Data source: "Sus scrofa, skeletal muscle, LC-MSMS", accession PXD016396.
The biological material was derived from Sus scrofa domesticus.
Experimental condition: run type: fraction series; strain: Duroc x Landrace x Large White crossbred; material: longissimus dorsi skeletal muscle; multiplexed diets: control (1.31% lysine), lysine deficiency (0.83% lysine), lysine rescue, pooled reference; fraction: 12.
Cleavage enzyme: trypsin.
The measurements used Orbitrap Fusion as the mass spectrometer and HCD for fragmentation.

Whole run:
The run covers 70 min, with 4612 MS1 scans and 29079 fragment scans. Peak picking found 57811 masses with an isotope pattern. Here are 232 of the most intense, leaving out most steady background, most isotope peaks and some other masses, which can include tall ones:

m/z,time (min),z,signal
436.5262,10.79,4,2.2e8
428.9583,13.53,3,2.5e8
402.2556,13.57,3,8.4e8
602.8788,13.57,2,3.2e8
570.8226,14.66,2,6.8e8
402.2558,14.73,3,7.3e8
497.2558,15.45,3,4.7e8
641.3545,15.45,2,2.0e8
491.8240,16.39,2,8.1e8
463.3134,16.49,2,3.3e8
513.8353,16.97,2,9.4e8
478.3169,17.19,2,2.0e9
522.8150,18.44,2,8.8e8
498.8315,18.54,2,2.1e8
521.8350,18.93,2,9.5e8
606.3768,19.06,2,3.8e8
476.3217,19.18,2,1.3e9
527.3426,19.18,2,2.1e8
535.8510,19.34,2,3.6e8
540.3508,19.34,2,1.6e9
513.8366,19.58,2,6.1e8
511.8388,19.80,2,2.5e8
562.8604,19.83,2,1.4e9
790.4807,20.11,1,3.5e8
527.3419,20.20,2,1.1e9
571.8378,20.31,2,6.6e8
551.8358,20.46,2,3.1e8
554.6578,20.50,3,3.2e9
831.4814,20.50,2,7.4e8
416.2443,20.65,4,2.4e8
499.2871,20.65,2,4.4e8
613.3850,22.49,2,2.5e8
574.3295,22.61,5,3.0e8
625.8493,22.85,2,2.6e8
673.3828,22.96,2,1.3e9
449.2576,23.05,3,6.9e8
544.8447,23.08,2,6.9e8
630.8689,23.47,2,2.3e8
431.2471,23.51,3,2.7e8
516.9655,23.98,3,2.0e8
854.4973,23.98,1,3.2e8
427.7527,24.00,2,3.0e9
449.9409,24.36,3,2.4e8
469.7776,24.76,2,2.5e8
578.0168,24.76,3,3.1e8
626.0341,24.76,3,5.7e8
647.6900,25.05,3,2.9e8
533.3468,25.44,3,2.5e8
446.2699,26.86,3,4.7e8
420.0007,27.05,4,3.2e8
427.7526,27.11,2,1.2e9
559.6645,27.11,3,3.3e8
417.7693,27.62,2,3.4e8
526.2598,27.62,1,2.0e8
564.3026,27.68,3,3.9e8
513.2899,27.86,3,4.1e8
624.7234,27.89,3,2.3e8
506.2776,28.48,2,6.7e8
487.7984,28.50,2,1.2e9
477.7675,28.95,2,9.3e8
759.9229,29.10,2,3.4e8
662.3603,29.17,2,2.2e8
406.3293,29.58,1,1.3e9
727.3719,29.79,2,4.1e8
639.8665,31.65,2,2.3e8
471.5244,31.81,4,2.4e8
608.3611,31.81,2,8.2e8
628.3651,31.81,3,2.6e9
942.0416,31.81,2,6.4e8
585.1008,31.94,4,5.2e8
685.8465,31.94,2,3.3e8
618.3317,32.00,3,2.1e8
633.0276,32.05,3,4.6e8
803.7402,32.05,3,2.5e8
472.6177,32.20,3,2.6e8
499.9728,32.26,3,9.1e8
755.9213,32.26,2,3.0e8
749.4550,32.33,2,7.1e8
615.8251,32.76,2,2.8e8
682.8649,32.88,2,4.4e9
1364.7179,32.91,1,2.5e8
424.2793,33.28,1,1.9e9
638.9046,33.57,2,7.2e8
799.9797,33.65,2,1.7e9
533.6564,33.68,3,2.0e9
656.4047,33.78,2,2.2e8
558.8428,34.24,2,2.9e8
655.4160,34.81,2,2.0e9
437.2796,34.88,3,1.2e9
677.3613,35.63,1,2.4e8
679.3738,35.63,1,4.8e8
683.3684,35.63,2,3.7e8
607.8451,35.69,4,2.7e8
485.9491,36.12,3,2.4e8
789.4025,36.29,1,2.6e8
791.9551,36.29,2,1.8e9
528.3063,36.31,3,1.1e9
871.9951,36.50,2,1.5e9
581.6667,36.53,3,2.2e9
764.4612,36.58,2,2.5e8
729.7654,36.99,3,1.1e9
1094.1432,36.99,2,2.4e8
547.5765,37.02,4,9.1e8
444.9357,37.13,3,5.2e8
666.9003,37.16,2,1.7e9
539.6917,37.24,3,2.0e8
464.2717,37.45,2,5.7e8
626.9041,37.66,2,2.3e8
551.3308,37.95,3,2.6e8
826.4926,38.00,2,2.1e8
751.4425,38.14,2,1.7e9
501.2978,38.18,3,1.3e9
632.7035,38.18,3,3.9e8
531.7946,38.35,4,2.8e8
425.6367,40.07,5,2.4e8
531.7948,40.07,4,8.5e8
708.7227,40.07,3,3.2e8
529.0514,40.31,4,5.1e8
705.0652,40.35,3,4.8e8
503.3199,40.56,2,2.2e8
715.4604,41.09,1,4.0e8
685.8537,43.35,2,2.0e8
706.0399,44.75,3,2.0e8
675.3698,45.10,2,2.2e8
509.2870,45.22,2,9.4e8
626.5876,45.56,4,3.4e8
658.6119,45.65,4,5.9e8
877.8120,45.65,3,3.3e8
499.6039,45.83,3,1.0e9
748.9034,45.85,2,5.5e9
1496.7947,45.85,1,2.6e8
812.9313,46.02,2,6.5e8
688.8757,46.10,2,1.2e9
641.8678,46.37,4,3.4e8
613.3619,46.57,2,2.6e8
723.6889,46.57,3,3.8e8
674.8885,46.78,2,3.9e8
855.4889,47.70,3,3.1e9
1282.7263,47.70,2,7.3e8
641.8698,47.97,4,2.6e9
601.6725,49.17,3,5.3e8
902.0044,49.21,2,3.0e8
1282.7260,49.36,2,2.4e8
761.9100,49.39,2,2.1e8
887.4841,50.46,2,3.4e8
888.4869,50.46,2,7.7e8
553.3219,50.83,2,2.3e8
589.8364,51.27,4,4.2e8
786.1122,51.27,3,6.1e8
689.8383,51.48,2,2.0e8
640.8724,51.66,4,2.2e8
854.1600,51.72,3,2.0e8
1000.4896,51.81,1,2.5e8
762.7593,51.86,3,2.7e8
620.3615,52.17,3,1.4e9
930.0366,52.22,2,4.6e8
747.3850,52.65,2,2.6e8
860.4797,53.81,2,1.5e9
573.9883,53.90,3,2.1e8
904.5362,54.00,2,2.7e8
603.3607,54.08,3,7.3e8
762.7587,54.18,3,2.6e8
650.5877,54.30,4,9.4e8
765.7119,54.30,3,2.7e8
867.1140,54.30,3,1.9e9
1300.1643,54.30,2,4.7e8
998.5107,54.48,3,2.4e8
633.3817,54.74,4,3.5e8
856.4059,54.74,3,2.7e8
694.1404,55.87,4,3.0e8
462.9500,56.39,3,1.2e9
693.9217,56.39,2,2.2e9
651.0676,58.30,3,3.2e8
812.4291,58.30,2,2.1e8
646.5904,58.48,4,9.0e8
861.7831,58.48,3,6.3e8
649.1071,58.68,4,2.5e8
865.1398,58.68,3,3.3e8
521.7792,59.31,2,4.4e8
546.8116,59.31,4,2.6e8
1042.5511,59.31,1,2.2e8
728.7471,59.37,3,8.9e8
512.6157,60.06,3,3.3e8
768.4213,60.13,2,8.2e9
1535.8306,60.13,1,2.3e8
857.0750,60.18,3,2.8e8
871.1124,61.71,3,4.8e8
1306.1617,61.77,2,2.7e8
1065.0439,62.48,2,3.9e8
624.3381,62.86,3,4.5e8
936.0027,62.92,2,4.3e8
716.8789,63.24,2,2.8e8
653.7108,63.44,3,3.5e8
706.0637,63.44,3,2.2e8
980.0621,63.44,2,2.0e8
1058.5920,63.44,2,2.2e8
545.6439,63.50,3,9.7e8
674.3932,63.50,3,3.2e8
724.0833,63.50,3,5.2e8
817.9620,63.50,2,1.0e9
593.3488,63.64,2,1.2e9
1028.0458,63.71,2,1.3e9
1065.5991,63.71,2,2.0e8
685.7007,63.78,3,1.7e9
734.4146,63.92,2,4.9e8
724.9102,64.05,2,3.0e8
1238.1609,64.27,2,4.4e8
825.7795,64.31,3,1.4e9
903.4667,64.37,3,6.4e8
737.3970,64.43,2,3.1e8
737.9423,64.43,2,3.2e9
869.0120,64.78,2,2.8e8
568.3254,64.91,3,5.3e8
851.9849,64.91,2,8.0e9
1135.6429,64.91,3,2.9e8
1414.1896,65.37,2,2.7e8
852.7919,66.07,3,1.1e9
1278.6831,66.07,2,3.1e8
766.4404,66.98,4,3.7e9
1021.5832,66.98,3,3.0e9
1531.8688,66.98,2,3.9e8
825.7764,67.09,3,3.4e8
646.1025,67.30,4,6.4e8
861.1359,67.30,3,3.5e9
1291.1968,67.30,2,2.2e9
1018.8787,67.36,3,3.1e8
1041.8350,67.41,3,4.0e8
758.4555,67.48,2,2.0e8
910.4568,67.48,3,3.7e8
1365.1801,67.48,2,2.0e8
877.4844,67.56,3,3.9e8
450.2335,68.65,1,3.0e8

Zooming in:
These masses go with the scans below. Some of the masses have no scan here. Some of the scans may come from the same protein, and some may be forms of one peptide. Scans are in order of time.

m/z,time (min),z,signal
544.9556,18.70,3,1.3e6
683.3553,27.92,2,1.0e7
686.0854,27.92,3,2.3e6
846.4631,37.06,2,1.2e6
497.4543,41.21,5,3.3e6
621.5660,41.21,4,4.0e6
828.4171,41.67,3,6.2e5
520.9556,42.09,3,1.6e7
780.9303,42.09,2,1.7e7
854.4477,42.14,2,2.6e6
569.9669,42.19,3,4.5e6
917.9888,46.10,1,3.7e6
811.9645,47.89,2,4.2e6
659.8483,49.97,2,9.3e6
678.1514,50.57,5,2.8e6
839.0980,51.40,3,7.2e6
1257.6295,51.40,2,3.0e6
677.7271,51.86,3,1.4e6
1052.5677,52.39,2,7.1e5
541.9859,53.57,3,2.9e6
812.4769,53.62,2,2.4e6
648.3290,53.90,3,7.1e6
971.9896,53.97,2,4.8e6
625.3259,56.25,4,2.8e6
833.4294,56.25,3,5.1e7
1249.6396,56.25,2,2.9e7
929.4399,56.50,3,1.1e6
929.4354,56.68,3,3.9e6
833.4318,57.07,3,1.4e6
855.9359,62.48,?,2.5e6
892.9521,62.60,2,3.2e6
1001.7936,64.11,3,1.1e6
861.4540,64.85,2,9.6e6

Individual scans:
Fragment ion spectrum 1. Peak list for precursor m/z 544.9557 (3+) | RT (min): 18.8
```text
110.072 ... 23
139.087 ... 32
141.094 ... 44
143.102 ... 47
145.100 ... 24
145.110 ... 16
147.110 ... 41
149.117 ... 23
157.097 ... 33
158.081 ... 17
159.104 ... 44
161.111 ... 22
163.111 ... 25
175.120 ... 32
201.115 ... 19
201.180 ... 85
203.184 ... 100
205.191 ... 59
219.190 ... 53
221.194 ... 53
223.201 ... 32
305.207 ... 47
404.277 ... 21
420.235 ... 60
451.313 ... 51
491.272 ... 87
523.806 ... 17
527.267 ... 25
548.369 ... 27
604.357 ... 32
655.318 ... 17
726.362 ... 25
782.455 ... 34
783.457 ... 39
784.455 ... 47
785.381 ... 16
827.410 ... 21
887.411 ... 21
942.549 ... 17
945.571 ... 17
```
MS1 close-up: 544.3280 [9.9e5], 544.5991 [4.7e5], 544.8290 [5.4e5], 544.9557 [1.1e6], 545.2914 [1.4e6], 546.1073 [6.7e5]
Matched peaks: y1 +R 175.120; y4 +SHQ 527.267; y5 +Q 655.318; y6 +A 726.362; y7 +T 827.410; b1 +[iTRAQ8plex]-D 420.235; b2 +A 491.272; b3 +I 604.357; imm. H 110.072
Candidate: [iTRAQ8plex]-DAITTTAQSHQR [99%]
From: ATP-dependent 6-phosphofructokinase, muscle type (PFKM, Q2HYU2)

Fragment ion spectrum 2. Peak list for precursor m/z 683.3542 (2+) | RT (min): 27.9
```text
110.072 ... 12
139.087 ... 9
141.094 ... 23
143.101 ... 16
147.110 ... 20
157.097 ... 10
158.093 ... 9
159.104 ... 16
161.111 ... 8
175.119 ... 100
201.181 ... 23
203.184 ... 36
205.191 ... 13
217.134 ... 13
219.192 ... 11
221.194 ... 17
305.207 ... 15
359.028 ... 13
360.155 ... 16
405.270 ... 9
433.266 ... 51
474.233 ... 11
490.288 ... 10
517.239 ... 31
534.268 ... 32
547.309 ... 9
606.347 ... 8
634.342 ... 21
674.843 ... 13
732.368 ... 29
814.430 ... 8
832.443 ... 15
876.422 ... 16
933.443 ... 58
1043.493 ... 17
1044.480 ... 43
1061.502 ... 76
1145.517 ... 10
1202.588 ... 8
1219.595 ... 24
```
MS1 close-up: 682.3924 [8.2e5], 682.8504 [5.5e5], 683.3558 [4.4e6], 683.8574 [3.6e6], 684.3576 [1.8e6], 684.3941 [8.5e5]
Matched peaks: y1 +R 175.119; y4 +PFD 534.268; y6 +PT 732.368; y8 +GS 876.422; y9 +G 933.443; b1 +[iTRAQ8plex]-Q 433.266; b2 +G 490.288; b3 +G 547.309; b4 +S 634.342; b6 +PT 832.443; y1-NH3 158.093; y4-NH3 517.239; b6-H2O 814.430; a1 405.270; a4 606.347; parent-NH3²⁺ 674.843; int. PFD 360.155
Candidate: [iTRAQ8plex]-QGGSPTPFDR [99%]
From: a variant or close relative of ATP-dependent 6-phosphofructokinase, muscle type (PFKM, Q2HYU2)

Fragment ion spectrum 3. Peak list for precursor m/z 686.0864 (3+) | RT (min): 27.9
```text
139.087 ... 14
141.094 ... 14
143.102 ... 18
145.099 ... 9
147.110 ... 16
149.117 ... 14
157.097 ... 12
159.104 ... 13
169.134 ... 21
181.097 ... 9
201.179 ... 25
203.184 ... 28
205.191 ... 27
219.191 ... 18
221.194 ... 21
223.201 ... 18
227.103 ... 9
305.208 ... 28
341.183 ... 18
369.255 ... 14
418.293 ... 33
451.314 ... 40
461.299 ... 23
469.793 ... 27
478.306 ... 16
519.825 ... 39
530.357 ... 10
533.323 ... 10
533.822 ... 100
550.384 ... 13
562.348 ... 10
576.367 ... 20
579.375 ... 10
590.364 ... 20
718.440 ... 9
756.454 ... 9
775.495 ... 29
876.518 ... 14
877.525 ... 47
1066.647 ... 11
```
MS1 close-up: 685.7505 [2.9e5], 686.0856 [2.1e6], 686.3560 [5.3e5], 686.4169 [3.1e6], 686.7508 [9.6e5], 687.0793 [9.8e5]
Matched peaks: y1 +K[iTRAQ8plex] 451.314; y2 +V 550.384; y5 +PTE 877.525; b1²⁺ +[iTRAQ8plex]-K[iTRAQ8plex] 369.255; b3²⁺ +SN 469.793; b4 +Q 1066.647; b4²⁺ 533.822; b5²⁺ +I 590.364; intact tag 305.208
Candidate: [iTRAQ8plex]-K[iTRAQ8plex]SNQIPTEVK[iTRAQ8plex] [99%]
From: FUN14 domain-containing protein 2 (FUNDC2, Q864V5)

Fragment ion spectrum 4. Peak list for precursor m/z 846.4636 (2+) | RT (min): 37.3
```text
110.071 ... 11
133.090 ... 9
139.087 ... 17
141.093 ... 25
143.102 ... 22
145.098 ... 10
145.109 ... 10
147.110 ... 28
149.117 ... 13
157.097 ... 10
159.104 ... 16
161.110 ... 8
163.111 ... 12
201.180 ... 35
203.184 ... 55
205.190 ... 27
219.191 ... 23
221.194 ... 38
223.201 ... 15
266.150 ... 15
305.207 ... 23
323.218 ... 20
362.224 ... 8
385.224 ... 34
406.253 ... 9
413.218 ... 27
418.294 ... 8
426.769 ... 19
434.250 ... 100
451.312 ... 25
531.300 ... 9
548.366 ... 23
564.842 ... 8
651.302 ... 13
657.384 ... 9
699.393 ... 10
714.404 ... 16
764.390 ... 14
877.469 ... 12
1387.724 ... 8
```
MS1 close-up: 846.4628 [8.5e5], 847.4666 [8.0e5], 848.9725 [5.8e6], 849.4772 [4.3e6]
Matched peaks: y1 +K[iTRAQ8plex] 451.312; b3 +[iTRAQ8plex]-GEC[Carbamidomethyl] 651.302; b4 +I 764.390; b5 +I 877.469
Candidate: [iTRAQ8plex]-GEC[Carbamidomethyl]IIYSNK[iTRAQ8plex] [90%]
From: Afamin (A0A8D1VCX2)

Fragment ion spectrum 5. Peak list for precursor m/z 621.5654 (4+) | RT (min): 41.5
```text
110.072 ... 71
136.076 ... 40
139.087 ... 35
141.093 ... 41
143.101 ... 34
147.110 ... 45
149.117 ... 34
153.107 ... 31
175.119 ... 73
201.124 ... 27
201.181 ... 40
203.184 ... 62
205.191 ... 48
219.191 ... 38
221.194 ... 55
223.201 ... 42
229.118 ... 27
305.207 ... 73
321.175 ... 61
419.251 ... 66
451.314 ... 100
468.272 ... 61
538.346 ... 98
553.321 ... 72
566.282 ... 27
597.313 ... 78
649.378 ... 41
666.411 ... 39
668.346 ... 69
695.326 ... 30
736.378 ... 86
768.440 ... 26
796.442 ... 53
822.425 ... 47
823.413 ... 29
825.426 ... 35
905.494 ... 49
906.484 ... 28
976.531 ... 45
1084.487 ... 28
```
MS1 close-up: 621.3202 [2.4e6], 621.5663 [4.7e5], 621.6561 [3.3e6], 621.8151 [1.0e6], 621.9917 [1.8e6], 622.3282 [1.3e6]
Matched peaks: y1 +R 175.119; y6 768.440; y7 +H 905.494; y8 +A 976.531; b1 +[iTRAQ8plex]-Y 468.272; b2 +E 597.313; b4 +ID 825.426; imm. H 110.072; imm. Y 136.076
Candidate: [iTRAQ8plex]-YEIDLDTSEHAHLEHITR [90%]
From: ATP-dependent 6-phosphofructokinase, muscle type (PFKM, Q2HYU2)

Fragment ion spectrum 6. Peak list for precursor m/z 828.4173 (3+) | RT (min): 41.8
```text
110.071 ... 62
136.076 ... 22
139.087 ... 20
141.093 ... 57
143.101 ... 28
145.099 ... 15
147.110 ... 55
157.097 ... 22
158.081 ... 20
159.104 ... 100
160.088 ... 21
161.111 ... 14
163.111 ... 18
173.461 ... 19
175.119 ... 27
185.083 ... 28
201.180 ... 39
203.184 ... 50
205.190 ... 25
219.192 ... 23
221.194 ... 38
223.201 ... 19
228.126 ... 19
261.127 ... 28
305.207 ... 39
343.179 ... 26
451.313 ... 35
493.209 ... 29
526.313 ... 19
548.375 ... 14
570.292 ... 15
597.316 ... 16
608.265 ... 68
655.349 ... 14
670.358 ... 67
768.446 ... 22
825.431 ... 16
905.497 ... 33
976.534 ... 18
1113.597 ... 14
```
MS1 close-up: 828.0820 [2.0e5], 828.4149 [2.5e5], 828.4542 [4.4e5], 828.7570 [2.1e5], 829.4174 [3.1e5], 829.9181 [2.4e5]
Same neutral mass as scan 5, at another charge and at about the same time. Recurring here: scan 5's b2, b4, y1, y6, y7 and y8.
Matched peaks: y1 +R 175.119; y4 +HIT 526.313; y5 +E 655.349; y6 +L 768.446; y7 +H 905.497; y8 +A 976.534; y9 +H 1113.597; b2 +[iTRAQ8plex]-YE 597.316; b4 +ID 825.431; imm. H 110.071; imm. Y 136.076
Candidate: [iTRAQ8plex]-YEIDLDTSEHAHLEHITR [99%]
From: ATP-dependent 6-phosphofructokinase, muscle type (PFKM, Q2HYU2)

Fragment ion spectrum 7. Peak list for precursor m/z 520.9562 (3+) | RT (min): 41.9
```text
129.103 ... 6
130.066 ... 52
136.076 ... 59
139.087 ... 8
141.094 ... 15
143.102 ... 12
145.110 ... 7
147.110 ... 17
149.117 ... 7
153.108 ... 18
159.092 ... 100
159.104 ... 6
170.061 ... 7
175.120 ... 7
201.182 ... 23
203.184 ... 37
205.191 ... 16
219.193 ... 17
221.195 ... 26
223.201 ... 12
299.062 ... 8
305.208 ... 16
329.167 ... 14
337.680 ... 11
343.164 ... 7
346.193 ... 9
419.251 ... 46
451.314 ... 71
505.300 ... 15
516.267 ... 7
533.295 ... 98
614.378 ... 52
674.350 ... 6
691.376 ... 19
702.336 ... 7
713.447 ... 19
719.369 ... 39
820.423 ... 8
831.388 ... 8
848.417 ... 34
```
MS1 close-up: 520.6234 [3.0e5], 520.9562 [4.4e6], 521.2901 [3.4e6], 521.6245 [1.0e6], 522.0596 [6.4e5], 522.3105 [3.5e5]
Matched peaks: y1 +K[iTRAQ8plex] 451.314; y2 +Y 614.378; y3 +V 713.447; b1 +[iTRAQ8plex]-N 419.251; b2 +N 533.295; b3 +W 719.369; b4 +E 848.417; b2-NH3 516.267; b4-NH3 831.388; a2 505.300; a3 691.376; a4 820.423; imm. Y 136.076; imm. W 159.092; intact tag 305.208
Candidate: [iTRAQ8plex]-NNWEVYK[iTRAQ8plex] [99%]
From: ATP-dependent 6-phosphofructokinase, muscle type (PFKM, Q2HYU2)

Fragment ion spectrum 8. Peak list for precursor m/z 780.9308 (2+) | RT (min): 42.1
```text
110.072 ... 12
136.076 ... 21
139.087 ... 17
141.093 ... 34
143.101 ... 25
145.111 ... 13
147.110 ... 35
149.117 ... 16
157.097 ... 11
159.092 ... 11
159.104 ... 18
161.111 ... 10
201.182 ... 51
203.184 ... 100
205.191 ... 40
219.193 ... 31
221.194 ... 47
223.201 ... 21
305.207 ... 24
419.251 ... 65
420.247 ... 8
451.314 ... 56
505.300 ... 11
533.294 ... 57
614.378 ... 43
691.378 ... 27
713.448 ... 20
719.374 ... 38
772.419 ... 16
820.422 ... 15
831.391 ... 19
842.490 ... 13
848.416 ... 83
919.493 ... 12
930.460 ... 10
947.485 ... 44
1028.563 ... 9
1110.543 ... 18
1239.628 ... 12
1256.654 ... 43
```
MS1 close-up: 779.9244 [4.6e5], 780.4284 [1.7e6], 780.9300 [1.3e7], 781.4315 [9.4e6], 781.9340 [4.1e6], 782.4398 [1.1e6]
Same neutral mass as scan 7, at another charge and at about the same time. Shared peaks include that scan's b1, b2, b3, b4, y1, y2 and y3.
Matched peaks: y1 +K[iTRAQ8plex] 451.314; y2 +Y 614.378; y3 +V 713.448; y4 +E 842.490; y5 +W 1028.563; b1 +[iTRAQ8plex]-N 419.251; b2 +N 533.294; b3 +W 719.374; b4 +E 848.416; b5 +V 947.485; b6 +Y 1110.543; b4-NH3 831.391; b5-NH3 930.460; a2 505.300; a3 691.378; a4 820.422; a5 919.493; parent-NH3²⁺ 772.419; imm. Y 136.076; imm. W 159.092
Candidate: [iTRAQ8plex]-NNWEVYK[iTRAQ8plex] [99%]
From: ATP-dependent 6-phosphofructokinase, muscle type (PFKM, Q2HYU2)

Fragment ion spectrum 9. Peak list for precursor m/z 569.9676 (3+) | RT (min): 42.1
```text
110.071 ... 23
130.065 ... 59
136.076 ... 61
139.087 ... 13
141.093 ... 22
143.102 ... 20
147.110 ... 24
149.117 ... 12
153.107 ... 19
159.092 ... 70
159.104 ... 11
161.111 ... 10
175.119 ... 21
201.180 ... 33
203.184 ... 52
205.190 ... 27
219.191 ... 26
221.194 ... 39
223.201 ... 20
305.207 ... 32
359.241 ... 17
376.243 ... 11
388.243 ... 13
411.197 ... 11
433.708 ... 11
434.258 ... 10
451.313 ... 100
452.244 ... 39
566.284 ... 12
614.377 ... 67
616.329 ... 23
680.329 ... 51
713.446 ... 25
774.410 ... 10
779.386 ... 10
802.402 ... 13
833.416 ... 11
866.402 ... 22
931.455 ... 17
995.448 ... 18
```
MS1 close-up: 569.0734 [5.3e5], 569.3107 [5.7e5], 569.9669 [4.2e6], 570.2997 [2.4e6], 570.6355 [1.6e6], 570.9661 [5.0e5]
Compared with scan 8, this peptide measures about 147.03 Da heavier. Shared peaks include that scan's y1, y2 and y3. Shifted by that mass: that scan's b1 to 566.284 (b2 here), b2 to 680.329 (b3 here), b3 to 866.402 (b4 here), b4 to 995.448 (b5 here).
Matched peaks: y1 +K[iTRAQ8plex] 451.313; y2 +Y 614.377; y3 +V 713.446; b1 +[iTRAQ8plex]-M[Oxidation] 452.244; b2 +N 566.284; b3 +N 680.329; b4 +W 866.402; b5 +E 995.448; b3-CH4SO 616.329; b5-CH4SO 931.455; imm. Y 136.076; imm. W 159.092; intact tag 305.207
Candidate: [iTRAQ8plex]-M[Oxidation]NNWEVYK[iTRAQ8plex] [99%]
From: ATP-dependent 6-phosphofructokinase, muscle type (PFKM, Q2HYU2)

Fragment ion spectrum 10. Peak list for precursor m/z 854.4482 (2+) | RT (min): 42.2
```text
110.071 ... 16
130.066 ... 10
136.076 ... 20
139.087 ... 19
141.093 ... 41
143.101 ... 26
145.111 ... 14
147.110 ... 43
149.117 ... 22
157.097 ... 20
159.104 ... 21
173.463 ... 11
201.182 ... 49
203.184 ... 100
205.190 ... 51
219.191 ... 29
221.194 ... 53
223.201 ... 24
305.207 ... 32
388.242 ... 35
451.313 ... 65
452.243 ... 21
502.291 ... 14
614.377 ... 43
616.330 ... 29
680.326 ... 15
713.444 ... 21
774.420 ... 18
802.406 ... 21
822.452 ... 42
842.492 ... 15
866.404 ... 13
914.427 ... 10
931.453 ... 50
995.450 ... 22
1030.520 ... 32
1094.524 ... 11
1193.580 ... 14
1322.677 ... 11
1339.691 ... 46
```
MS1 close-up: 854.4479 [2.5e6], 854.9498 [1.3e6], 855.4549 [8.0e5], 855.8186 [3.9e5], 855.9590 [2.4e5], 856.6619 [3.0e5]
Same neutral mass as scan 9, in a different charge state and at about the same time. The peaks in common include scan 9's b1, b3, b4, b5, y1, y2 and y3.
Matched peaks: y1 +K[iTRAQ8plex] 451.313; y2 +Y 614.377; y3 +V 713.444; y4 +E 842.492; b1 +[iTRAQ8plex]-M[Oxidation] 452.243; b3 +NN 680.326; b4 +W 866.404; b5 +E 995.450; b6 +V 1094.524; b2-CH4SO 502.291; b3-CH4SO 616.330; b4-CH4SO 802.406; b5-CH4SO 931.453; b6-CH4SO 1030.520; b7-CH4SO 1193.580; parent-CH4SO²⁺ 822.452; imm. Y 136.076
Candidate: [iTRAQ8plex]-M[Oxidation]NNWEVYK[iTRAQ8plex] [99%]
From: ATP-dependent 6-phosphofructokinase, muscle type (PFKM, Q2HYU2)

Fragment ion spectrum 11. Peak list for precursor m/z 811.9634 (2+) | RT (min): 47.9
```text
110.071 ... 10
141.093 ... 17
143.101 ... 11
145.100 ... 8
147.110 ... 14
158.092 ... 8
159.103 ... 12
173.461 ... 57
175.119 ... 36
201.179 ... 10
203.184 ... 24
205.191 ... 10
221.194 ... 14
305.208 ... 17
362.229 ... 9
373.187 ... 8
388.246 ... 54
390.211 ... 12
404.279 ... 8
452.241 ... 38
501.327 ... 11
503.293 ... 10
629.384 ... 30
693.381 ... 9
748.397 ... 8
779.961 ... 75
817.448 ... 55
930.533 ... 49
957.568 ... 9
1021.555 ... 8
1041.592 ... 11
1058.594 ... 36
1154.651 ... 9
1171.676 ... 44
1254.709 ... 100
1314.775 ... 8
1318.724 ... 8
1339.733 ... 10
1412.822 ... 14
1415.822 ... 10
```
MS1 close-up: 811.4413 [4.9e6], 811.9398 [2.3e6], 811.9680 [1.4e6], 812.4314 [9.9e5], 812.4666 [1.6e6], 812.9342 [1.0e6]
Matched peaks: y1 +R 175.119; y4 +GSA 390.211; y5 +I 503.293; y9 817.448; y10 +L 930.533; y11 +Q 1058.594; y12 +L 1171.676; b1 +[iTRAQ8plex]-M[Oxidation] 452.241; b3 +LQ 693.381; b7 1021.555; y1-NH3 158.092; y4-NH3 373.187; y12-NH3 1154.651; b7-CH4SO 957.568; parent-CH4SO²⁺ 779.961
Candidate: [iTRAQ8plex]-M[Oxidation]LQLGGTVIGSAR [99%]
From: ATP-dependent 6-phosphofructokinase, muscle type (PFKM, Q2HYU2)

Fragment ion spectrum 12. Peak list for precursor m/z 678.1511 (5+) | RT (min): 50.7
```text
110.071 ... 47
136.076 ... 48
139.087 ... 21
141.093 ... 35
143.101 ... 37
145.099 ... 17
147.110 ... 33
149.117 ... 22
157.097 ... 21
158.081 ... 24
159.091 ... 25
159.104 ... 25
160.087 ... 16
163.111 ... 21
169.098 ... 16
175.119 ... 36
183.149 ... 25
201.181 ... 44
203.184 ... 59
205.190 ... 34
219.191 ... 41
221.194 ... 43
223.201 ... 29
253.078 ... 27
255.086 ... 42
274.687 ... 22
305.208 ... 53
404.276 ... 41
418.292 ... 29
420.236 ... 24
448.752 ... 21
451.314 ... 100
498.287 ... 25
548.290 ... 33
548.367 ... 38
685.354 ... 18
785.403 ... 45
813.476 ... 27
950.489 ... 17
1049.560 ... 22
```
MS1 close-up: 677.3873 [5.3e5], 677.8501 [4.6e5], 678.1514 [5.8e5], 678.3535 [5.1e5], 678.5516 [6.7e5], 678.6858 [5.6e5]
Matched peaks: y1 +R 175.119; y6 785.403; b5²⁺ 448.752; b6²⁺ +V 498.287; imm. H 110.071; imm. W 159.091
Candidate: [iTRAQ8plex]-NRPSHVWLC[Carbamidomethyl]DLPAASLNDHLPQHTFR isolated at M+1 [55%]; or [iTRAQ8plex]-LGPWERPAELC[Carbamidomethyl]LETYDEPSRAPPSRR [5%]
Another sequence also explains some of the peaks.
From: Geranylgeranyl transferase type-2 subunit alpha (RABGGTA, A5A779), if the peptide is right

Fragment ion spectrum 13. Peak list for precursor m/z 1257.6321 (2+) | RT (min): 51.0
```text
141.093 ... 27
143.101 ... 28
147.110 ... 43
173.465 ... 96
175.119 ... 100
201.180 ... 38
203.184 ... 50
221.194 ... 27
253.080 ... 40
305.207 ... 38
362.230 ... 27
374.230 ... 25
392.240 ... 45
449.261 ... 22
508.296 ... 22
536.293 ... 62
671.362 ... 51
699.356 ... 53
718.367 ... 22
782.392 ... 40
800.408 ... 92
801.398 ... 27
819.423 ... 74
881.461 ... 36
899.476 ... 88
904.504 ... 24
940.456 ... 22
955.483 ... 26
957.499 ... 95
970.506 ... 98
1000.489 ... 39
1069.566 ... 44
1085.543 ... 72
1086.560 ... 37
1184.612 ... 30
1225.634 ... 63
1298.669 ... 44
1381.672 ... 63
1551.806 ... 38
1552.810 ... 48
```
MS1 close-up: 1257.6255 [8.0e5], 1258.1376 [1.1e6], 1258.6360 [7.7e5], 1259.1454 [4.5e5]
Matched peaks: y1 +R 175.119; y7 718.367; y10 +PAA 957.499; y12 +GA 1085.543; y13 +V 1184.612; y14 +N 1298.669; b1 +[iTRAQ8plex]-S 392.240; b2 +G 449.261; b3 +S 536.293; b4 +Y 699.356; b5 +T 800.408; b6 +V 899.476; b7 +A 970.506; b8 +V 1069.566; y10-NH3 940.456; b5-H2O 782.392; b6-H2O 881.461; a3 508.296; a4 671.362; parent-CH4SO²⁺ 1225.634; intact tag 305.207
Candidate: [iTRAQ8plex]-SGSYTVAVM[Oxidation]NVGAPAAGMNAAVR [99%]
From: a variant or close relative of ATP-dependent 6-phosphofructokinase, muscle type (PFKM, Q2HYU2)

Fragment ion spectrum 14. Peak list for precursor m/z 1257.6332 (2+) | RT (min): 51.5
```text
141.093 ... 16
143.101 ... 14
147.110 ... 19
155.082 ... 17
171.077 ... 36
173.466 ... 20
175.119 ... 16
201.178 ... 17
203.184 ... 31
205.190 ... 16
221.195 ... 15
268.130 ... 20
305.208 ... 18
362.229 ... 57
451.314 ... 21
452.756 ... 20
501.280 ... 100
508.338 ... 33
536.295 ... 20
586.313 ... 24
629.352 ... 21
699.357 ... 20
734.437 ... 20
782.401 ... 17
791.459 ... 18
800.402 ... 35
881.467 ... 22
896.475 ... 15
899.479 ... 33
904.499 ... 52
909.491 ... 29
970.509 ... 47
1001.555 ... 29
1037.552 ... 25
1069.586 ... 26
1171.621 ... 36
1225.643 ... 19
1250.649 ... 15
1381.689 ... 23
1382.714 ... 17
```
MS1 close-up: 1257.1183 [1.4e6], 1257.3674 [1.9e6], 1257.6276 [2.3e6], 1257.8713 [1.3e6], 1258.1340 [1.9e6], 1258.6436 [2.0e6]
Same precursor as scan 13. Recurring here: that scan's b3, b4, b5, b6, b7, b8 and y1.
Matched peaks: y1 +R 175.119; b3 +[iTRAQ8plex]-SGS 536.295; b4 +Y 699.357; b5 +T 800.402; b6 +V 899.479; b7 +A 970.509; b8 +V 1069.586; y15-CH4SO 1381.689; b5-H2O 782.401; b6-H2O 881.467; parent-CH4SO²⁺ 1225.643
Candidate: [iTRAQ8plex]-SGSYTVAVM[Oxidation]NVGAPAAGMNAAVR [60%]; or [iTRAQ8plex]-SGSYTVAVMNVGAPAAGM[Oxidation]NAAVR [25%]
These differ only in where the modification sits.
From: a variant or close relative of ATP-dependent 6-phosphofructokinase, muscle type (PFKM, Q2HYU2)

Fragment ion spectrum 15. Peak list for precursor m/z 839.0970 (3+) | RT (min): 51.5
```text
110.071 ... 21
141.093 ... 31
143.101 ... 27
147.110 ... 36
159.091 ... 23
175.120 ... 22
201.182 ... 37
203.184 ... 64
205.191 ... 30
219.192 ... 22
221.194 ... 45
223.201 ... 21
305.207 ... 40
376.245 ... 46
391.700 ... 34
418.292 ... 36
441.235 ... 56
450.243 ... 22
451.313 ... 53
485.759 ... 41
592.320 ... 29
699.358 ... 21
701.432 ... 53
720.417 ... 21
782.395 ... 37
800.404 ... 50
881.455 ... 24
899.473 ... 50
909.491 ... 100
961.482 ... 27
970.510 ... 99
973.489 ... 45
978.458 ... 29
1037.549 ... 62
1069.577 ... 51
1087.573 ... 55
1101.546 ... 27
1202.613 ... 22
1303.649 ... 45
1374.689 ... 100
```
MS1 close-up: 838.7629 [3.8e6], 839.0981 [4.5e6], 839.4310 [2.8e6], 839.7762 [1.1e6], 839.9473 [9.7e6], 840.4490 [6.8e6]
Matched peaks: y1 +R 175.120; y10 973.489; y12 +GA 1101.546; b4 699.358; b5 +T 800.404; b6 +V 899.473; b7 +A 970.510; b8 +V 1069.577; y10-CH4SO 909.491; y12-CH4SO 1037.549; b5-H2O 782.395; b6-H2O 881.455
Candidate: [iTRAQ8plex]-SGSYTVAVMNVGAPAAGM[Oxidation]NAAVR isolated at M+1 [70%]; or [iTRAQ8plex]-SGSYTVAVMNVGAP[Oxidation]AAGMNAAVR isolated at M+1 [15%]
These differ only in where the modification sits.
From: a variant or close relative of ATP-dependent 6-phosphofructokinase, muscle type (PFKM, Q2HYU2)

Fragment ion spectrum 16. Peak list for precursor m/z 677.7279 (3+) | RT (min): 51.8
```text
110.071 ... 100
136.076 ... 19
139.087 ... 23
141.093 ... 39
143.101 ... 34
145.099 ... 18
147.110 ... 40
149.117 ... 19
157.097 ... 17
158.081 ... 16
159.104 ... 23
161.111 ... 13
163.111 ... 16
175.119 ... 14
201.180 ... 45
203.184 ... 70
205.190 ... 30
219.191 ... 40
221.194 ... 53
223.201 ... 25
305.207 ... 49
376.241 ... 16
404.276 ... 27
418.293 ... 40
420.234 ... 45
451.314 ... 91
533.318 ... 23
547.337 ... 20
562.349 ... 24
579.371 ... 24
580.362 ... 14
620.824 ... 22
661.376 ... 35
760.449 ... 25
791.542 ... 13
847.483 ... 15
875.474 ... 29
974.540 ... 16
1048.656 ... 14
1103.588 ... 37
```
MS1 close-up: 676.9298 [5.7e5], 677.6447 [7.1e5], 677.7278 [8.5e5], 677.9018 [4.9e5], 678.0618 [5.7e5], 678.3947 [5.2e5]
Matched peaks: y1 +K[iTRAQ8plex] 451.314; y2 +Q 579.371; y4 +LV 791.542; b1 +[iTRAQ8plex]-D 420.234; b2 +L 533.318; b3 +Q 661.376; b4 +V 760.449; b5 +N[Deamidated] 875.474; b6 +V 974.540; b7 +E 1103.588; b8²⁺ +H 620.824; y2-NH3 562.349; a5 847.483; imm. H 110.071
Candidate: [iTRAQ8plex]-DLQVN[Deamidated]VEHLVQK[iTRAQ8plex] [99%]
From: ATP-dependent 6-phosphofructokinase, muscle type (PFKM, Q2HYU2)

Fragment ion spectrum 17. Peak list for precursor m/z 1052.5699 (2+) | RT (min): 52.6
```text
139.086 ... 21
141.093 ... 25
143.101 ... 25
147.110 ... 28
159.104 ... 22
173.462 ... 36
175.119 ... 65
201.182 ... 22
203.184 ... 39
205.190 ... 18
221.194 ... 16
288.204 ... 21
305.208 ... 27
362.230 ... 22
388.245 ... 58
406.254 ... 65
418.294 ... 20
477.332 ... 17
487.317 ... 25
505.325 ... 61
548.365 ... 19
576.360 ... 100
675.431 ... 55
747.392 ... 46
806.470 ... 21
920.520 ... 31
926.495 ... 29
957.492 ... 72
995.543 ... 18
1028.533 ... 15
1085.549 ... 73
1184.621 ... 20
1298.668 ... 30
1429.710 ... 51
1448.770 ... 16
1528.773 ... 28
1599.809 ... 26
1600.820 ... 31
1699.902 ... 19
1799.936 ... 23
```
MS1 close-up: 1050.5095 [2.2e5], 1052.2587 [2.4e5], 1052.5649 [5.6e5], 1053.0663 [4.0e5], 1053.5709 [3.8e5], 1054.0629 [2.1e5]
Against scan 13, this peptide measures about 410.12 Da lighter. Shared peaks include that scan's y1, y10, y12, y13 and y14.
Matched peaks: y1 +R 175.119; y10 957.492; y11 +A 1028.533; y12 +G 1085.549; y13 +V 1184.621; y14 +N 1298.668; y15 +M 1429.710; y16 +V 1528.773; y17 +A 1599.809; b1 +[iTRAQ8plex]-T 406.254; b2 +V 505.325; b3 +A 576.360; b4 +V 675.431; b5 +M 806.470; b6 +N 920.520; b2-H2O 487.317; a2 477.332; a3 548.365; y17 13C 1600.820
Candidate: [iTRAQ8plex]-TVAVMNVGAPAAGMNAAVR [99%]
From: a variant or close relative of ATP-dependent 6-phosphofructokinase, muscle type (PFKM, Q2HYU2)

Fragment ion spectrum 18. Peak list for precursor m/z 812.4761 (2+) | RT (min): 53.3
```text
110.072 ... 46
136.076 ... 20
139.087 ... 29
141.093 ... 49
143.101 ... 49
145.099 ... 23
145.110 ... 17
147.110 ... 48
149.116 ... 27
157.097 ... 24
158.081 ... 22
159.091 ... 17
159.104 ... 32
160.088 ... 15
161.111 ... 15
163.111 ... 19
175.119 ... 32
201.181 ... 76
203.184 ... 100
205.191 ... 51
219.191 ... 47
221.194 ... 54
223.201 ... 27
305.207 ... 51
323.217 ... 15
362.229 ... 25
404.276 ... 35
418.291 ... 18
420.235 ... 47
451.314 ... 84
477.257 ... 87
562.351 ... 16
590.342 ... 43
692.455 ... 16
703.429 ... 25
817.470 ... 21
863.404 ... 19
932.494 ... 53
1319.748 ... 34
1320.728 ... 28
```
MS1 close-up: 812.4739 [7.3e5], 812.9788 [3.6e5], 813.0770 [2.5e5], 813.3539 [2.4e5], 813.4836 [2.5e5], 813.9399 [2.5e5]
Matched peaks: y1 +K[iTRAQ8plex] 451.314; y3 +LQ 692.455; b1 +[iTRAQ8plex]-G 362.229; b2 +D 477.257; b3 +L 590.342; b4 +L 703.429; b5 +N 817.470; b6 +D 932.494; a3 562.351
Candidate: [iTRAQ8plex]-GDLLNDLQK[iTRAQ8plex] [99%]
From: ATP-dependent 6-phosphofructokinase, muscle type (PFKM, Q2HYU2)

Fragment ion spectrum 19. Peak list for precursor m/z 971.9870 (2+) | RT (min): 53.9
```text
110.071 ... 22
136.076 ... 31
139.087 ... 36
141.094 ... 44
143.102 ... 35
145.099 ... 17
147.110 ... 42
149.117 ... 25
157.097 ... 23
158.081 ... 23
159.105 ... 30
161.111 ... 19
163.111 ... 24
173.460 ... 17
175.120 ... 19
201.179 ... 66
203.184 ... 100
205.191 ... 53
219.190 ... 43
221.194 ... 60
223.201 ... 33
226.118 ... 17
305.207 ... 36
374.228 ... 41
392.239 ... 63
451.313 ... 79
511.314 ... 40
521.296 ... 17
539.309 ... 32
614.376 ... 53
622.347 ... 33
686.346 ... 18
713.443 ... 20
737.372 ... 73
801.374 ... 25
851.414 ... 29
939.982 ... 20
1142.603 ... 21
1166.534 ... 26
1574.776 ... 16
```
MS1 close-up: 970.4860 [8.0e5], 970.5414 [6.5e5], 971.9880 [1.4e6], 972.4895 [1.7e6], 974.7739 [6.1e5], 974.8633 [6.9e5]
Against scan 10, this peptide measures about 235.08 Da heavier. The peaks in common include scan 10's y1, y2 and y3.
Matched peaks: y1 +K[iTRAQ8plex] 451.313; y2 +Y 614.376; y3 +V 713.443; y6 +NWE 1142.603; b1 +[iTRAQ8plex]-S 392.239; b2 +F 539.309; b3 +M[Oxidation] 686.346; b4 +N[Deamidated] 801.374; b2-H2O 521.296; b3-CH4SO 622.347; b4-CH4SO 737.372; b5-CH4SO 851.414; b7-CH4SO 1166.534; a2 511.314; parent-CH4SO²⁺ 939.982; imm. Y 136.076; intact tag 305.207
Candidate: [iTRAQ8plex]-SFM[Oxidation]N[Deamidated]NWEVYK[iTRAQ8plex] [98%]
From: ATP-dependent 6-phosphofructokinase, muscle type (PFKM, Q2HYU2)

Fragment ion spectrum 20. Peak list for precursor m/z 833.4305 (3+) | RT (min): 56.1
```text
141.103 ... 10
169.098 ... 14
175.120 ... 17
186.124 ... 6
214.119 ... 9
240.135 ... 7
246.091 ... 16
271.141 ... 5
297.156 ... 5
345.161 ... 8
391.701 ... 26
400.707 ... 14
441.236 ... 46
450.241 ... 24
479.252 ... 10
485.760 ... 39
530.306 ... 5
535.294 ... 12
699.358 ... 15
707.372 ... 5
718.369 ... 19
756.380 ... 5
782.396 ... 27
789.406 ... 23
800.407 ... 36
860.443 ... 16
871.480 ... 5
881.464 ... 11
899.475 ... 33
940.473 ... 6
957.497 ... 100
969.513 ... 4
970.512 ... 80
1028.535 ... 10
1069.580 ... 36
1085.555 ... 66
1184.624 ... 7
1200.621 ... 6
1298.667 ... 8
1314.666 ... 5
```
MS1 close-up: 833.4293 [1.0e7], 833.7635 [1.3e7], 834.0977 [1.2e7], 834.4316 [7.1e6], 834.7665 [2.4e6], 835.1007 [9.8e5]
Relative to scan 13, this peptide measures about 15.98 Da lighter. The peaks in common include scan 13's b7, b8, y1, y7, y10, y12, y13 and y14.
Matched peaks: y1 +R 175.120; y5 530.306; y7 +GM 718.369; y8 +A 789.406; y9 +A 860.443; y10 +P 957.497; y10²⁺ 479.252; y11 +A 1028.535; y12 +G 1085.555; y13 +V 1184.624; y14 +N 1298.667; b4 699.358; b5 +T 800.407; b6 +V 899.475; b7 +A 970.512; b8 +V 1069.580; b9 +M 1200.621; b10 +N 1314.666; y10-NH3 940.473; y16-NH3²⁺ 756.380; b5-H2O 782.396; b6-H2O 881.464; a6 871.480; int. AP-CO 141.103; int. AP 169.098; int. NV-CO 186.124; int. NV 214.119; int. APA 240.135; int. MN 246.091; int. NVG 271.141; int. GAPA 297.156; int. VMN 345.161
Candidate: [iTRAQ8plex]-SGSYTVAVMNVGAPAAGMNAAVR [99%]
From: a variant or close relative of ATP-dependent 6-phosphofructokinase, muscle type (PFKM, Q2HYU2)

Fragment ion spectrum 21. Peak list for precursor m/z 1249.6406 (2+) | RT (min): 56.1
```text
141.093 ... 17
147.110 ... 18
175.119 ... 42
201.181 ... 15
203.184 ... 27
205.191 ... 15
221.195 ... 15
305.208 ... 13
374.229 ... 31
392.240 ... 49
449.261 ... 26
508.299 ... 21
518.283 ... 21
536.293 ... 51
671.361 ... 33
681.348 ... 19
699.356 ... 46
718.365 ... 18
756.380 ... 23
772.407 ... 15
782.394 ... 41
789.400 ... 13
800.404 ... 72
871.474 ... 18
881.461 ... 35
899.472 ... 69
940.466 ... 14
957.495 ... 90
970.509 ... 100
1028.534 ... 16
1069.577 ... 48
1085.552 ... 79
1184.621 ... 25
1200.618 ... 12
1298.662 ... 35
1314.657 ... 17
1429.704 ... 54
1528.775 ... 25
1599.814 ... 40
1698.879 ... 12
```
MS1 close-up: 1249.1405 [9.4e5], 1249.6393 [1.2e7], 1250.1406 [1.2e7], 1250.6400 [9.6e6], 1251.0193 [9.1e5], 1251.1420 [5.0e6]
Same neutral mass as scan 20, in a different charge state and at about the same time. Shared peaks include scan 20's y1, y7, y8, y10, y11, y12, y13 and y14.
Matched peaks: y1 +R 175.119; y7 718.365; y8 +A 789.400; y10 +PA 957.495; y11 +A 1028.534; y12 +G 1085.552; y13 +V 1184.621; y14 +N 1298.662; y15 +M 1429.704; y16 +V 1528.775; y17 +A 1599.814; y18 +V 1698.879; b1 +[iTRAQ8plex]-S 392.240; b2 +G 449.261; b3 +S 536.293; b4 +Y 699.356; b5 +T 800.404; b6 +V 899.472; b7 +A 970.509; b8 +V 1069.577; b9 +M 1200.618; b10 +N 1314.657; y10-NH3 940.466; y16-NH3²⁺ 756.380; b3-H2O 518.283; b4-H2O 681.348; b5-H2O 782.394; b6-H2O 881.461; a3 508.299; a4 671.361; a5 772.407
Candidate: [iTRAQ8plex]-SGSYTVAVMNVGAPAAGMNAAVR [99%]
From: a variant or close relative of ATP-dependent 6-phosphofructokinase, muscle type (PFKM, Q2HYU2)

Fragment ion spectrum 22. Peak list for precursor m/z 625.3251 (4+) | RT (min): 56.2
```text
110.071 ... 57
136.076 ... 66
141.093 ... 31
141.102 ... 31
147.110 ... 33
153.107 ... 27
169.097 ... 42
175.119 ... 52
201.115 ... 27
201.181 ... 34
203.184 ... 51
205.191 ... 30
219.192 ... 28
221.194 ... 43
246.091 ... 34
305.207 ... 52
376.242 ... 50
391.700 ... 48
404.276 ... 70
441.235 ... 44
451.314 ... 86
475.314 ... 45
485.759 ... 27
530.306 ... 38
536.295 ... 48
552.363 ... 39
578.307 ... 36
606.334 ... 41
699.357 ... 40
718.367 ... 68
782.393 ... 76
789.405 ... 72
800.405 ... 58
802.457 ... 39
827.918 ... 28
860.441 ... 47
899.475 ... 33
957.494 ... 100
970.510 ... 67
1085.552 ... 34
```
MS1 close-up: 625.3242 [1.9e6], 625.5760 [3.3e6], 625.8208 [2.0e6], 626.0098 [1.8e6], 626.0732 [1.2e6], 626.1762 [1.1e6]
The same neutral mass as scan 20, in a different charge state and at about the same time. Recurring here: scan 20's b7, y1, y5, y7, y8, y9, y10 and y12.
Matched peaks: y1 +R 175.119; y5 530.306; y7 +GM 718.367; y8 +A 789.405; y9 +A 860.441; y10 +P 957.494; y12 +GA 1085.552; b3 +[iTRAQ8plex]-SGS 536.295; b4 +Y 699.357; b5 +T 800.405; b6 +V 899.475; b7 +A 970.510; b5-H2O 782.393; int. AP-CO 141.102; int. AP 169.097; int. MN 246.091; imm. Y 136.076
Candidate: [iTRAQ8plex]-SGSYTVAVMNVGAPAAGMNAAVR [99%]
From: a variant or close relative of ATP-dependent 6-phosphofructokinase, muscle type (PFKM, Q2HYU2)

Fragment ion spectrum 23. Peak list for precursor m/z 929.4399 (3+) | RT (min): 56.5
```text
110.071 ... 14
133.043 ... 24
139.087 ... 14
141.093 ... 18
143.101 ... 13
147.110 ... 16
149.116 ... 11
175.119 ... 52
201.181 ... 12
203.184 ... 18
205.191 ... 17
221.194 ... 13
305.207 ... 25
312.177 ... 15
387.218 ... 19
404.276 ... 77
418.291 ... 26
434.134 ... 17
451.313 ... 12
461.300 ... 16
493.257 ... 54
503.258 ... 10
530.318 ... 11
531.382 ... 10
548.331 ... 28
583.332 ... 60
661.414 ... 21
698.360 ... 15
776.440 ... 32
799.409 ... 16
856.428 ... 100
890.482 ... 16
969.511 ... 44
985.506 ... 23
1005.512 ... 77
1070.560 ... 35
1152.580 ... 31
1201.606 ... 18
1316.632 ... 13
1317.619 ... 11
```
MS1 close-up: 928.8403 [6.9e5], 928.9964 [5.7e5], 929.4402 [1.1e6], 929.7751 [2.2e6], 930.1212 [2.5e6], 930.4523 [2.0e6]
Matched peaks: y1 +R 175.119; y2 +H 312.177; y5 +SAL 583.332; y6 +D 698.360; y7 +T 799.409; y8 +G 856.428; y9 +I 969.511; y10 +T 1070.560; y11 +M 1201.606; y12 +D 1316.632; b1 +[iTRAQ8plex]-V 404.276; b2 +G 461.300; b3 +S 548.331; b4 +I 661.414; b5 +D 776.440; b6 +N 890.482; b7 +D 1005.512; b8 +F 1152.580; b3-H2O 530.318; int. C[Carbamidomethyl]GTD 434.134; imm. H 110.071; imm. C(cam) 133.043
Candidate: [iTRAQ8plex]-VGSIDNDFC[Carbamidomethyl]GTDMTIGTDSALHR [99%]
From: ATP-dependent 6-phosphofructokinase, muscle type (PFKM, Q2HYU2)

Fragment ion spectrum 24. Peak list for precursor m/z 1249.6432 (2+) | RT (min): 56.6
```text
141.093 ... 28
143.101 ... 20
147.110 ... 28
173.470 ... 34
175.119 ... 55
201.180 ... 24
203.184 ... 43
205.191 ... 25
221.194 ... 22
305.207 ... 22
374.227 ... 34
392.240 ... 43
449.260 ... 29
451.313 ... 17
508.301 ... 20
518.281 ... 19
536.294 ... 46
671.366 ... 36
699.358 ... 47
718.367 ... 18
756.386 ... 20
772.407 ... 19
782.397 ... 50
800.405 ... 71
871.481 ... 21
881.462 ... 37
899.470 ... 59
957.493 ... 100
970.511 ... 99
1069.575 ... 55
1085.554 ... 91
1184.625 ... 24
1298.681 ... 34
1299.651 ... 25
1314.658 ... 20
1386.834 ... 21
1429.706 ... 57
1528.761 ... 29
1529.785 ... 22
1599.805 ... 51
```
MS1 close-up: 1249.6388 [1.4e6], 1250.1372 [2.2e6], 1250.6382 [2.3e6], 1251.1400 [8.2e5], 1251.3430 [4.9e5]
The same neutral mass as scan 22, at another charge and at about the same time. Recurring here: scan 22's b4, b5, b6, b7, y1, y7, y10 and y12.
Matched peaks: y1 +R 175.119; y7 718.367; y10 +PAA 957.493; y12 +GA 1085.554; y13 +V 1184.625; y14 +N 1298.681; y15 +M 1429.706; y16 +V 1528.761; y17 +A 1599.805; b1 +[iTRAQ8plex]-S 392.240; b2 +G 449.260; b3 +S 536.294; b4 +Y 699.358; b5 +T 800.405; b6 +V 899.470; b7 +A 970.511; b8 +V 1069.575; b10 +MN 1314.658; y16-NH3²⁺ 756.386; b3-H2O 518.281; b5-H2O 782.397; b6-H2O 881.462; a3 508.301; a4 671.366; a5 772.407; a6 871.481
Candidate: [iTRAQ8plex]-SGSYTVAVMNVGAPAAGMNAAVR [99%]
From: a variant or close relative of ATP-dependent 6-phosphofructokinase, muscle type (PFKM, Q2HYU2)

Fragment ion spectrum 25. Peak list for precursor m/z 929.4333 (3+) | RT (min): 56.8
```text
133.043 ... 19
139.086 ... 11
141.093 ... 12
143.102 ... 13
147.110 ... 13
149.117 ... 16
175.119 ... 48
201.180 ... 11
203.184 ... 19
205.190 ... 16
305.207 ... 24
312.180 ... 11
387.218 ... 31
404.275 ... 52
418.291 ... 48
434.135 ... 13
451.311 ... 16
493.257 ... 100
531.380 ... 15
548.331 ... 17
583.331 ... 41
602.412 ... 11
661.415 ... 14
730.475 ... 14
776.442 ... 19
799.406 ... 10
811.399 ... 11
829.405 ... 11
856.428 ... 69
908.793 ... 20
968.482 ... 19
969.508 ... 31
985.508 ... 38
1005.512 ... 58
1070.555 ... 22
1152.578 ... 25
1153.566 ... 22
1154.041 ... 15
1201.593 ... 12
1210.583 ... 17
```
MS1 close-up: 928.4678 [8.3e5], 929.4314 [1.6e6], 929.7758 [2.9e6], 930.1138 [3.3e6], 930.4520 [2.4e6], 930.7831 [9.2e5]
Same precursor as scan 23 and at about the same time. Shared peaks include that scan's y1, y2, y5, y7, y8, y9, y10 and y11.
Matched peaks: y1 +R 175.119; y2 +H 312.180; y5 +SAL 583.331; y7 +TD 799.406; y8 +G 856.428; y9 +I 969.508; y10 +T 1070.555; y11 +M 1201.593; b1 +[iTRAQ8plex]-V 404.275; b3 +GS 548.331; b4 +I 661.415; b5 +D 776.442; b7 +ND 1005.512; b8 +F 1152.578; int. C[Carbamidomethyl]GTD 434.135; imm. C(cam) 133.043
Candidate: [iTRAQ8plex]-VGSIDNDFC[Carbamidomethyl]GTDMTIGTDSALHR [99%]
From: ATP-dependent 6-phosphofructokinase, muscle type (PFKM, Q2HYU2)

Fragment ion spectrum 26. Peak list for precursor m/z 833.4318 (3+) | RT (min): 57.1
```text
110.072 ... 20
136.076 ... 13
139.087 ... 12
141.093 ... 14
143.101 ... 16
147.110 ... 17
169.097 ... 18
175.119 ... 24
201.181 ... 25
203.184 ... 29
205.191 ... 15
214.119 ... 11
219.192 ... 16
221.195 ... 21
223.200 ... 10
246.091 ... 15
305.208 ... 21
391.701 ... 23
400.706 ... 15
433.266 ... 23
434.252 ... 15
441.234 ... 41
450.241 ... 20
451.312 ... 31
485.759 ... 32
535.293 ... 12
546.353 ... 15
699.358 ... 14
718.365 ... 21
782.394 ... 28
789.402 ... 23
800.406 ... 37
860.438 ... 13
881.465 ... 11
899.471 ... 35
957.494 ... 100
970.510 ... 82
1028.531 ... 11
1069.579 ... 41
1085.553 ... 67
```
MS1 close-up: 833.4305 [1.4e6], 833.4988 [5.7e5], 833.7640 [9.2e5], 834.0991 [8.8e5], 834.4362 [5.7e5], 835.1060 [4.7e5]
Same neutral mass as scan 24, in a different charge state and at about the same time. Recurring here: scan 24's b5, b6, b7, b8, y1, y7, y10 and y12.
Matched peaks: y1 +R 175.119; y7 718.365; y8 +A 789.402; y9 +A 860.438; y10 +P 957.494; y11 +A 1028.531; y12 +G 1085.553; b4 699.358; b5 +T 800.406; b6 +V 899.471; b7 +A 970.510; b8 +V 1069.579; b5-H2O 782.394; b6-H2O 881.465; int. AP 169.097; int. NV 214.119; int. MN 246.091; imm. Y 136.076
Candidate: [iTRAQ8plex]-SGSYTVAVMNVGAPAAGMNAAVR [99%]
From: a variant or close relative of ATP-dependent 6-phosphofructokinase, muscle type (PFKM, Q2HYU2)

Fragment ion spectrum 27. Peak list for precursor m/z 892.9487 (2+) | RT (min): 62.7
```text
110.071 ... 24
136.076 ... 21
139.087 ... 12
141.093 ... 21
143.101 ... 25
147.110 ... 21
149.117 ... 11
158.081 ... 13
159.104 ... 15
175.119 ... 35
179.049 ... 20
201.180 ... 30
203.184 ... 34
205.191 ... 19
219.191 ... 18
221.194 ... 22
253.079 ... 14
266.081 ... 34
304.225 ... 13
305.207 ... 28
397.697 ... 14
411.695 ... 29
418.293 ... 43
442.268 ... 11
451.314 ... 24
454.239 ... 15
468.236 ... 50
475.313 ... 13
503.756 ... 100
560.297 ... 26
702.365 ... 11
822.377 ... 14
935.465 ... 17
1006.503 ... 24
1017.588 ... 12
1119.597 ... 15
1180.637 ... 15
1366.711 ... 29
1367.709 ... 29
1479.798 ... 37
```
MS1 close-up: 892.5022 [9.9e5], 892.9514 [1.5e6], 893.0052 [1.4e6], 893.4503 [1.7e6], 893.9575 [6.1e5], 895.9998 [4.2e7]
Matched peaks: y1 +C[Carbamidomethyl] 179.049; y2 +S 266.081; b1 +[iTRAQ8plex]-H 442.268; b4 +C[Carbamidomethyl]GY 822.377; b5 +L 935.465; b6 +A 1006.503; b6²⁺ 503.756; b7 +L 1119.597; b7²⁺ 560.297; imm. H 110.071; imm. Y 136.076
Candidate: [iTRAQ8plex]-HC[Carbamidomethyl]GYLALVTSLSC[Carbamidomethyl] [99%]
From: ATP-dependent 6-phosphofructokinase, muscle type (PFKM, Q2HYU2)

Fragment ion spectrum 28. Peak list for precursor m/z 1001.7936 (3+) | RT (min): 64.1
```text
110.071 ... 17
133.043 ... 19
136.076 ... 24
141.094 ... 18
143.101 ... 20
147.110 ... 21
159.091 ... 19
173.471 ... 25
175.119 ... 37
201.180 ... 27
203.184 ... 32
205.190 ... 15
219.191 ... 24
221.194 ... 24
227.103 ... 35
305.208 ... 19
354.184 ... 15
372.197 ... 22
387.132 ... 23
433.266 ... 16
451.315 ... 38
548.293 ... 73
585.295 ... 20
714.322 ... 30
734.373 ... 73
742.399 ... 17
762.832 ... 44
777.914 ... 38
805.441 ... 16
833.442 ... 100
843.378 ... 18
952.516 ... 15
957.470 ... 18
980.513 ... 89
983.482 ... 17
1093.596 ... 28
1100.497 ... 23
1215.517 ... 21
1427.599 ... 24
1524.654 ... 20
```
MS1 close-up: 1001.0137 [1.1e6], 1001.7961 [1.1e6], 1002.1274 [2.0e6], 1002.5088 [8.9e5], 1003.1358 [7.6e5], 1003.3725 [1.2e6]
Matched peaks: y1 +R 175.119; y4 +HLC[Carbamidomethyl] 585.295; y5 +E 714.322; y6 +E 843.378; y8 +AW 1100.497; y9 +D 1215.517; y11 +PD 1427.599; y12 +P 1524.654; y12²⁺ 762.832; b2 +[iTRAQ8plex]-GA 433.266; b3 +D 548.293; b4 +W 734.373; b5 +V 833.442; b6 +F 980.513; b7 +I 1093.596; a6 952.516; int. PE 227.103; int. PEC[Carbamidomethyl] 387.132; imm. H 110.071; imm. C(cam) 133.043; imm. W 159.091
Candidate: [iTRAQ8plex]-GADWVFIPEC[Carbamidomethyl]PPDDAWEEHLC[Carbamidomethyl]R [99%]
From: ATP-dependent 6-phosphofructokinase, muscle type (PFKM, Q2HYU2)

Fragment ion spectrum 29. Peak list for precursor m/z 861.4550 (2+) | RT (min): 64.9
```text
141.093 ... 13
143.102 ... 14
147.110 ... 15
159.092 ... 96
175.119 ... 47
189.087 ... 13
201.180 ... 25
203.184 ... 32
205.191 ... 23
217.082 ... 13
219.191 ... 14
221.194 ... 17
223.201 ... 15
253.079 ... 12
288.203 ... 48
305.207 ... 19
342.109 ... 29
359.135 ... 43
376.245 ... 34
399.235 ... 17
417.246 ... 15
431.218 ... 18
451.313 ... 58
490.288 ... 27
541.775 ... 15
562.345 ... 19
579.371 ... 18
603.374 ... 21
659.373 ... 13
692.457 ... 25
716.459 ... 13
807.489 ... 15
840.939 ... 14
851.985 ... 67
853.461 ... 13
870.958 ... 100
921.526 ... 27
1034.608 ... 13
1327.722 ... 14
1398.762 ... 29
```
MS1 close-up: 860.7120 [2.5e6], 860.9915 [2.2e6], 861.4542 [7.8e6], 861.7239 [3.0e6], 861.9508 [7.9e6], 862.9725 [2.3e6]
Matched peaks: y1 +K[iTRAQ8plex] 451.313; y2 +Q 579.371; y3 +L 692.457; y4 +D 807.489; y5 +N 921.526; y6 +L 1034.608; b2 +SE 217.082; y2-NH3 562.345; a2 189.087; int. WGD 359.135; imm. W 159.092
Candidate: SEWGDLLNDLQK[iTRAQ8plex] [99%]
From: ATP-dependent 6-phosphofructokinase, muscle type (PFKM, Q2HYU2)

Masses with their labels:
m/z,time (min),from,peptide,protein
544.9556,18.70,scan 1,[iTRAQ8plex]-DAITTTAQSHQR,PFKM
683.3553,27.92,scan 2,[iTRAQ8plex]-QGGSPTPFDR,a variant or close relative of PFKM
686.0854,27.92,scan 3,[iTRAQ8plex]-K[iTRAQ8plex]SNQIPTEVK[iTRAQ8plex],FUNDC2
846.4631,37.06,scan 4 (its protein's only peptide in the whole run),[iTRAQ8plex]-GEC[Carbamidomethyl]IIYSNK[iTRAQ8plex],Afamin (A0A8D1VCX2) (rests on one peptide)
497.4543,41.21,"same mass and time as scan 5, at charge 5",[iTRAQ8plex]-YEIDLDTSEHAHLEHITR,PFKM
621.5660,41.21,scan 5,[iTRAQ8plex]-YEIDLDTSEHAHLEHITR,PFKM
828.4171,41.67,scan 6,[iTRAQ8plex]-YEIDLDTSEHAHLEHITR,PFKM
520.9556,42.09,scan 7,[iTRAQ8plex]-NNWEVYK[iTRAQ8plex],PFKM
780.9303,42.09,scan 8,[iTRAQ8plex]-NNWEVYK[iTRAQ8plex],PFKM
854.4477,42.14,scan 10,[iTRAQ8plex]-M[Oxidation]NNWEVYK[iTRAQ8plex],PFKM
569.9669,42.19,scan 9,[iTRAQ8plex]-M[Oxidation]NNWEVYK[iTRAQ8plex],PFKM
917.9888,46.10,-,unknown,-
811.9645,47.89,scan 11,[iTRAQ8plex]-M[Oxidation]LQLGGTVIGSAR,PFKM
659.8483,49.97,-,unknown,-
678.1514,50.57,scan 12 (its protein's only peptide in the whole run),[iTRAQ8plex]-NRPSHVWLC[Carbamidomethyl]DLPAASLNDHLPQHTFR isolated at M+1 (uncertain),"RABGGTA, if the peptide is right (rests on one peptide)"
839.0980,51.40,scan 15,[iTRAQ8plex]-SGSYTVAVMNVGAPAAGM[Oxidation]NAAVR isolated at M+1 (site uncertain),a variant or close relative of PFKM
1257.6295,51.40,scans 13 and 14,[iTRAQ8plex]-SGSYTVAVM[Oxidation]NVGAPAAGMNAAVR,a variant or close relative of PFKM
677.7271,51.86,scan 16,[iTRAQ8plex]-DLQVN[Deamidated]VEHLVQK[iTRAQ8plex],PFKM
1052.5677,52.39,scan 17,[iTRAQ8plex]-TVAVMNVGAPAAGMNAAVR,a variant or close relative of PFKM
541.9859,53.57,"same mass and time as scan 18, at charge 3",[iTRAQ8plex]-GDLLNDLQK[iTRAQ8plex],PFKM
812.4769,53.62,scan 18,[iTRAQ8plex]-GDLLNDLQK[iTRAQ8plex],PFKM
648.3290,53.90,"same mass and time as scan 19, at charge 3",[iTRAQ8plex]-SFM[Oxidation]N[Deamidated]NWEVYK[iTRAQ8plex],PFKM
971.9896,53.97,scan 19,[iTRAQ8plex]-SFM[Oxidation]N[Deamidated]NWEVYK[iTRAQ8plex],PFKM
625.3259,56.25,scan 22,[iTRAQ8plex]-SGSYTVAVMNVGAPAAGMNAAVR,a variant or close relative of PFKM
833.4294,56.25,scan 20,[iTRAQ8plex]-SGSYTVAVMNVGAPAAGMNAAVR,a variant or close relative of PFKM
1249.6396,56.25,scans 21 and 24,[iTRAQ8plex]-SGSYTVAVMNVGAPAAGMNAAVR,a variant or close relative of PFKM
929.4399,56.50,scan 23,[iTRAQ8plex]-VGSIDNDFC[Carbamidomethyl]GTDMTIGTDSALHR,PFKM
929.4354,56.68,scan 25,[iTRAQ8plex]-VGSIDNDFC[Carbamidomethyl]GTDMTIGTDSALHR,PFKM
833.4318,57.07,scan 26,[iTRAQ8plex]-SGSYTVAVMNVGAPAAGMNAAVR,a variant or close relative of PFKM
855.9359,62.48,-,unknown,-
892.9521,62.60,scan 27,[iTRAQ8plex]-HC[Carbamidomethyl]GYLALVTSLSC[Carbamidomethyl],PFKM
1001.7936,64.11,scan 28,[iTRAQ8plex]-GADWVFIPEC[Carbamidomethyl]PPDDAWEEHLC[Carbamidomethyl]R,PFKM
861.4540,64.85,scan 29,SEWGDLLNDLQK[iTRAQ8plex],PFKM

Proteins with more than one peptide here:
- Scans 1, 2, 5, 6, 7, 8, 9, 10, 11, 13, 14, 15, 16, 17, 18, 19, 20, 21, 22, 23, 24, 25, 26, 27, 28 and 29: 15 peptides of ATP-dependent 6-phosphofructokinase, muscle type (PFKM, Q2HYU2) or of its close relatives.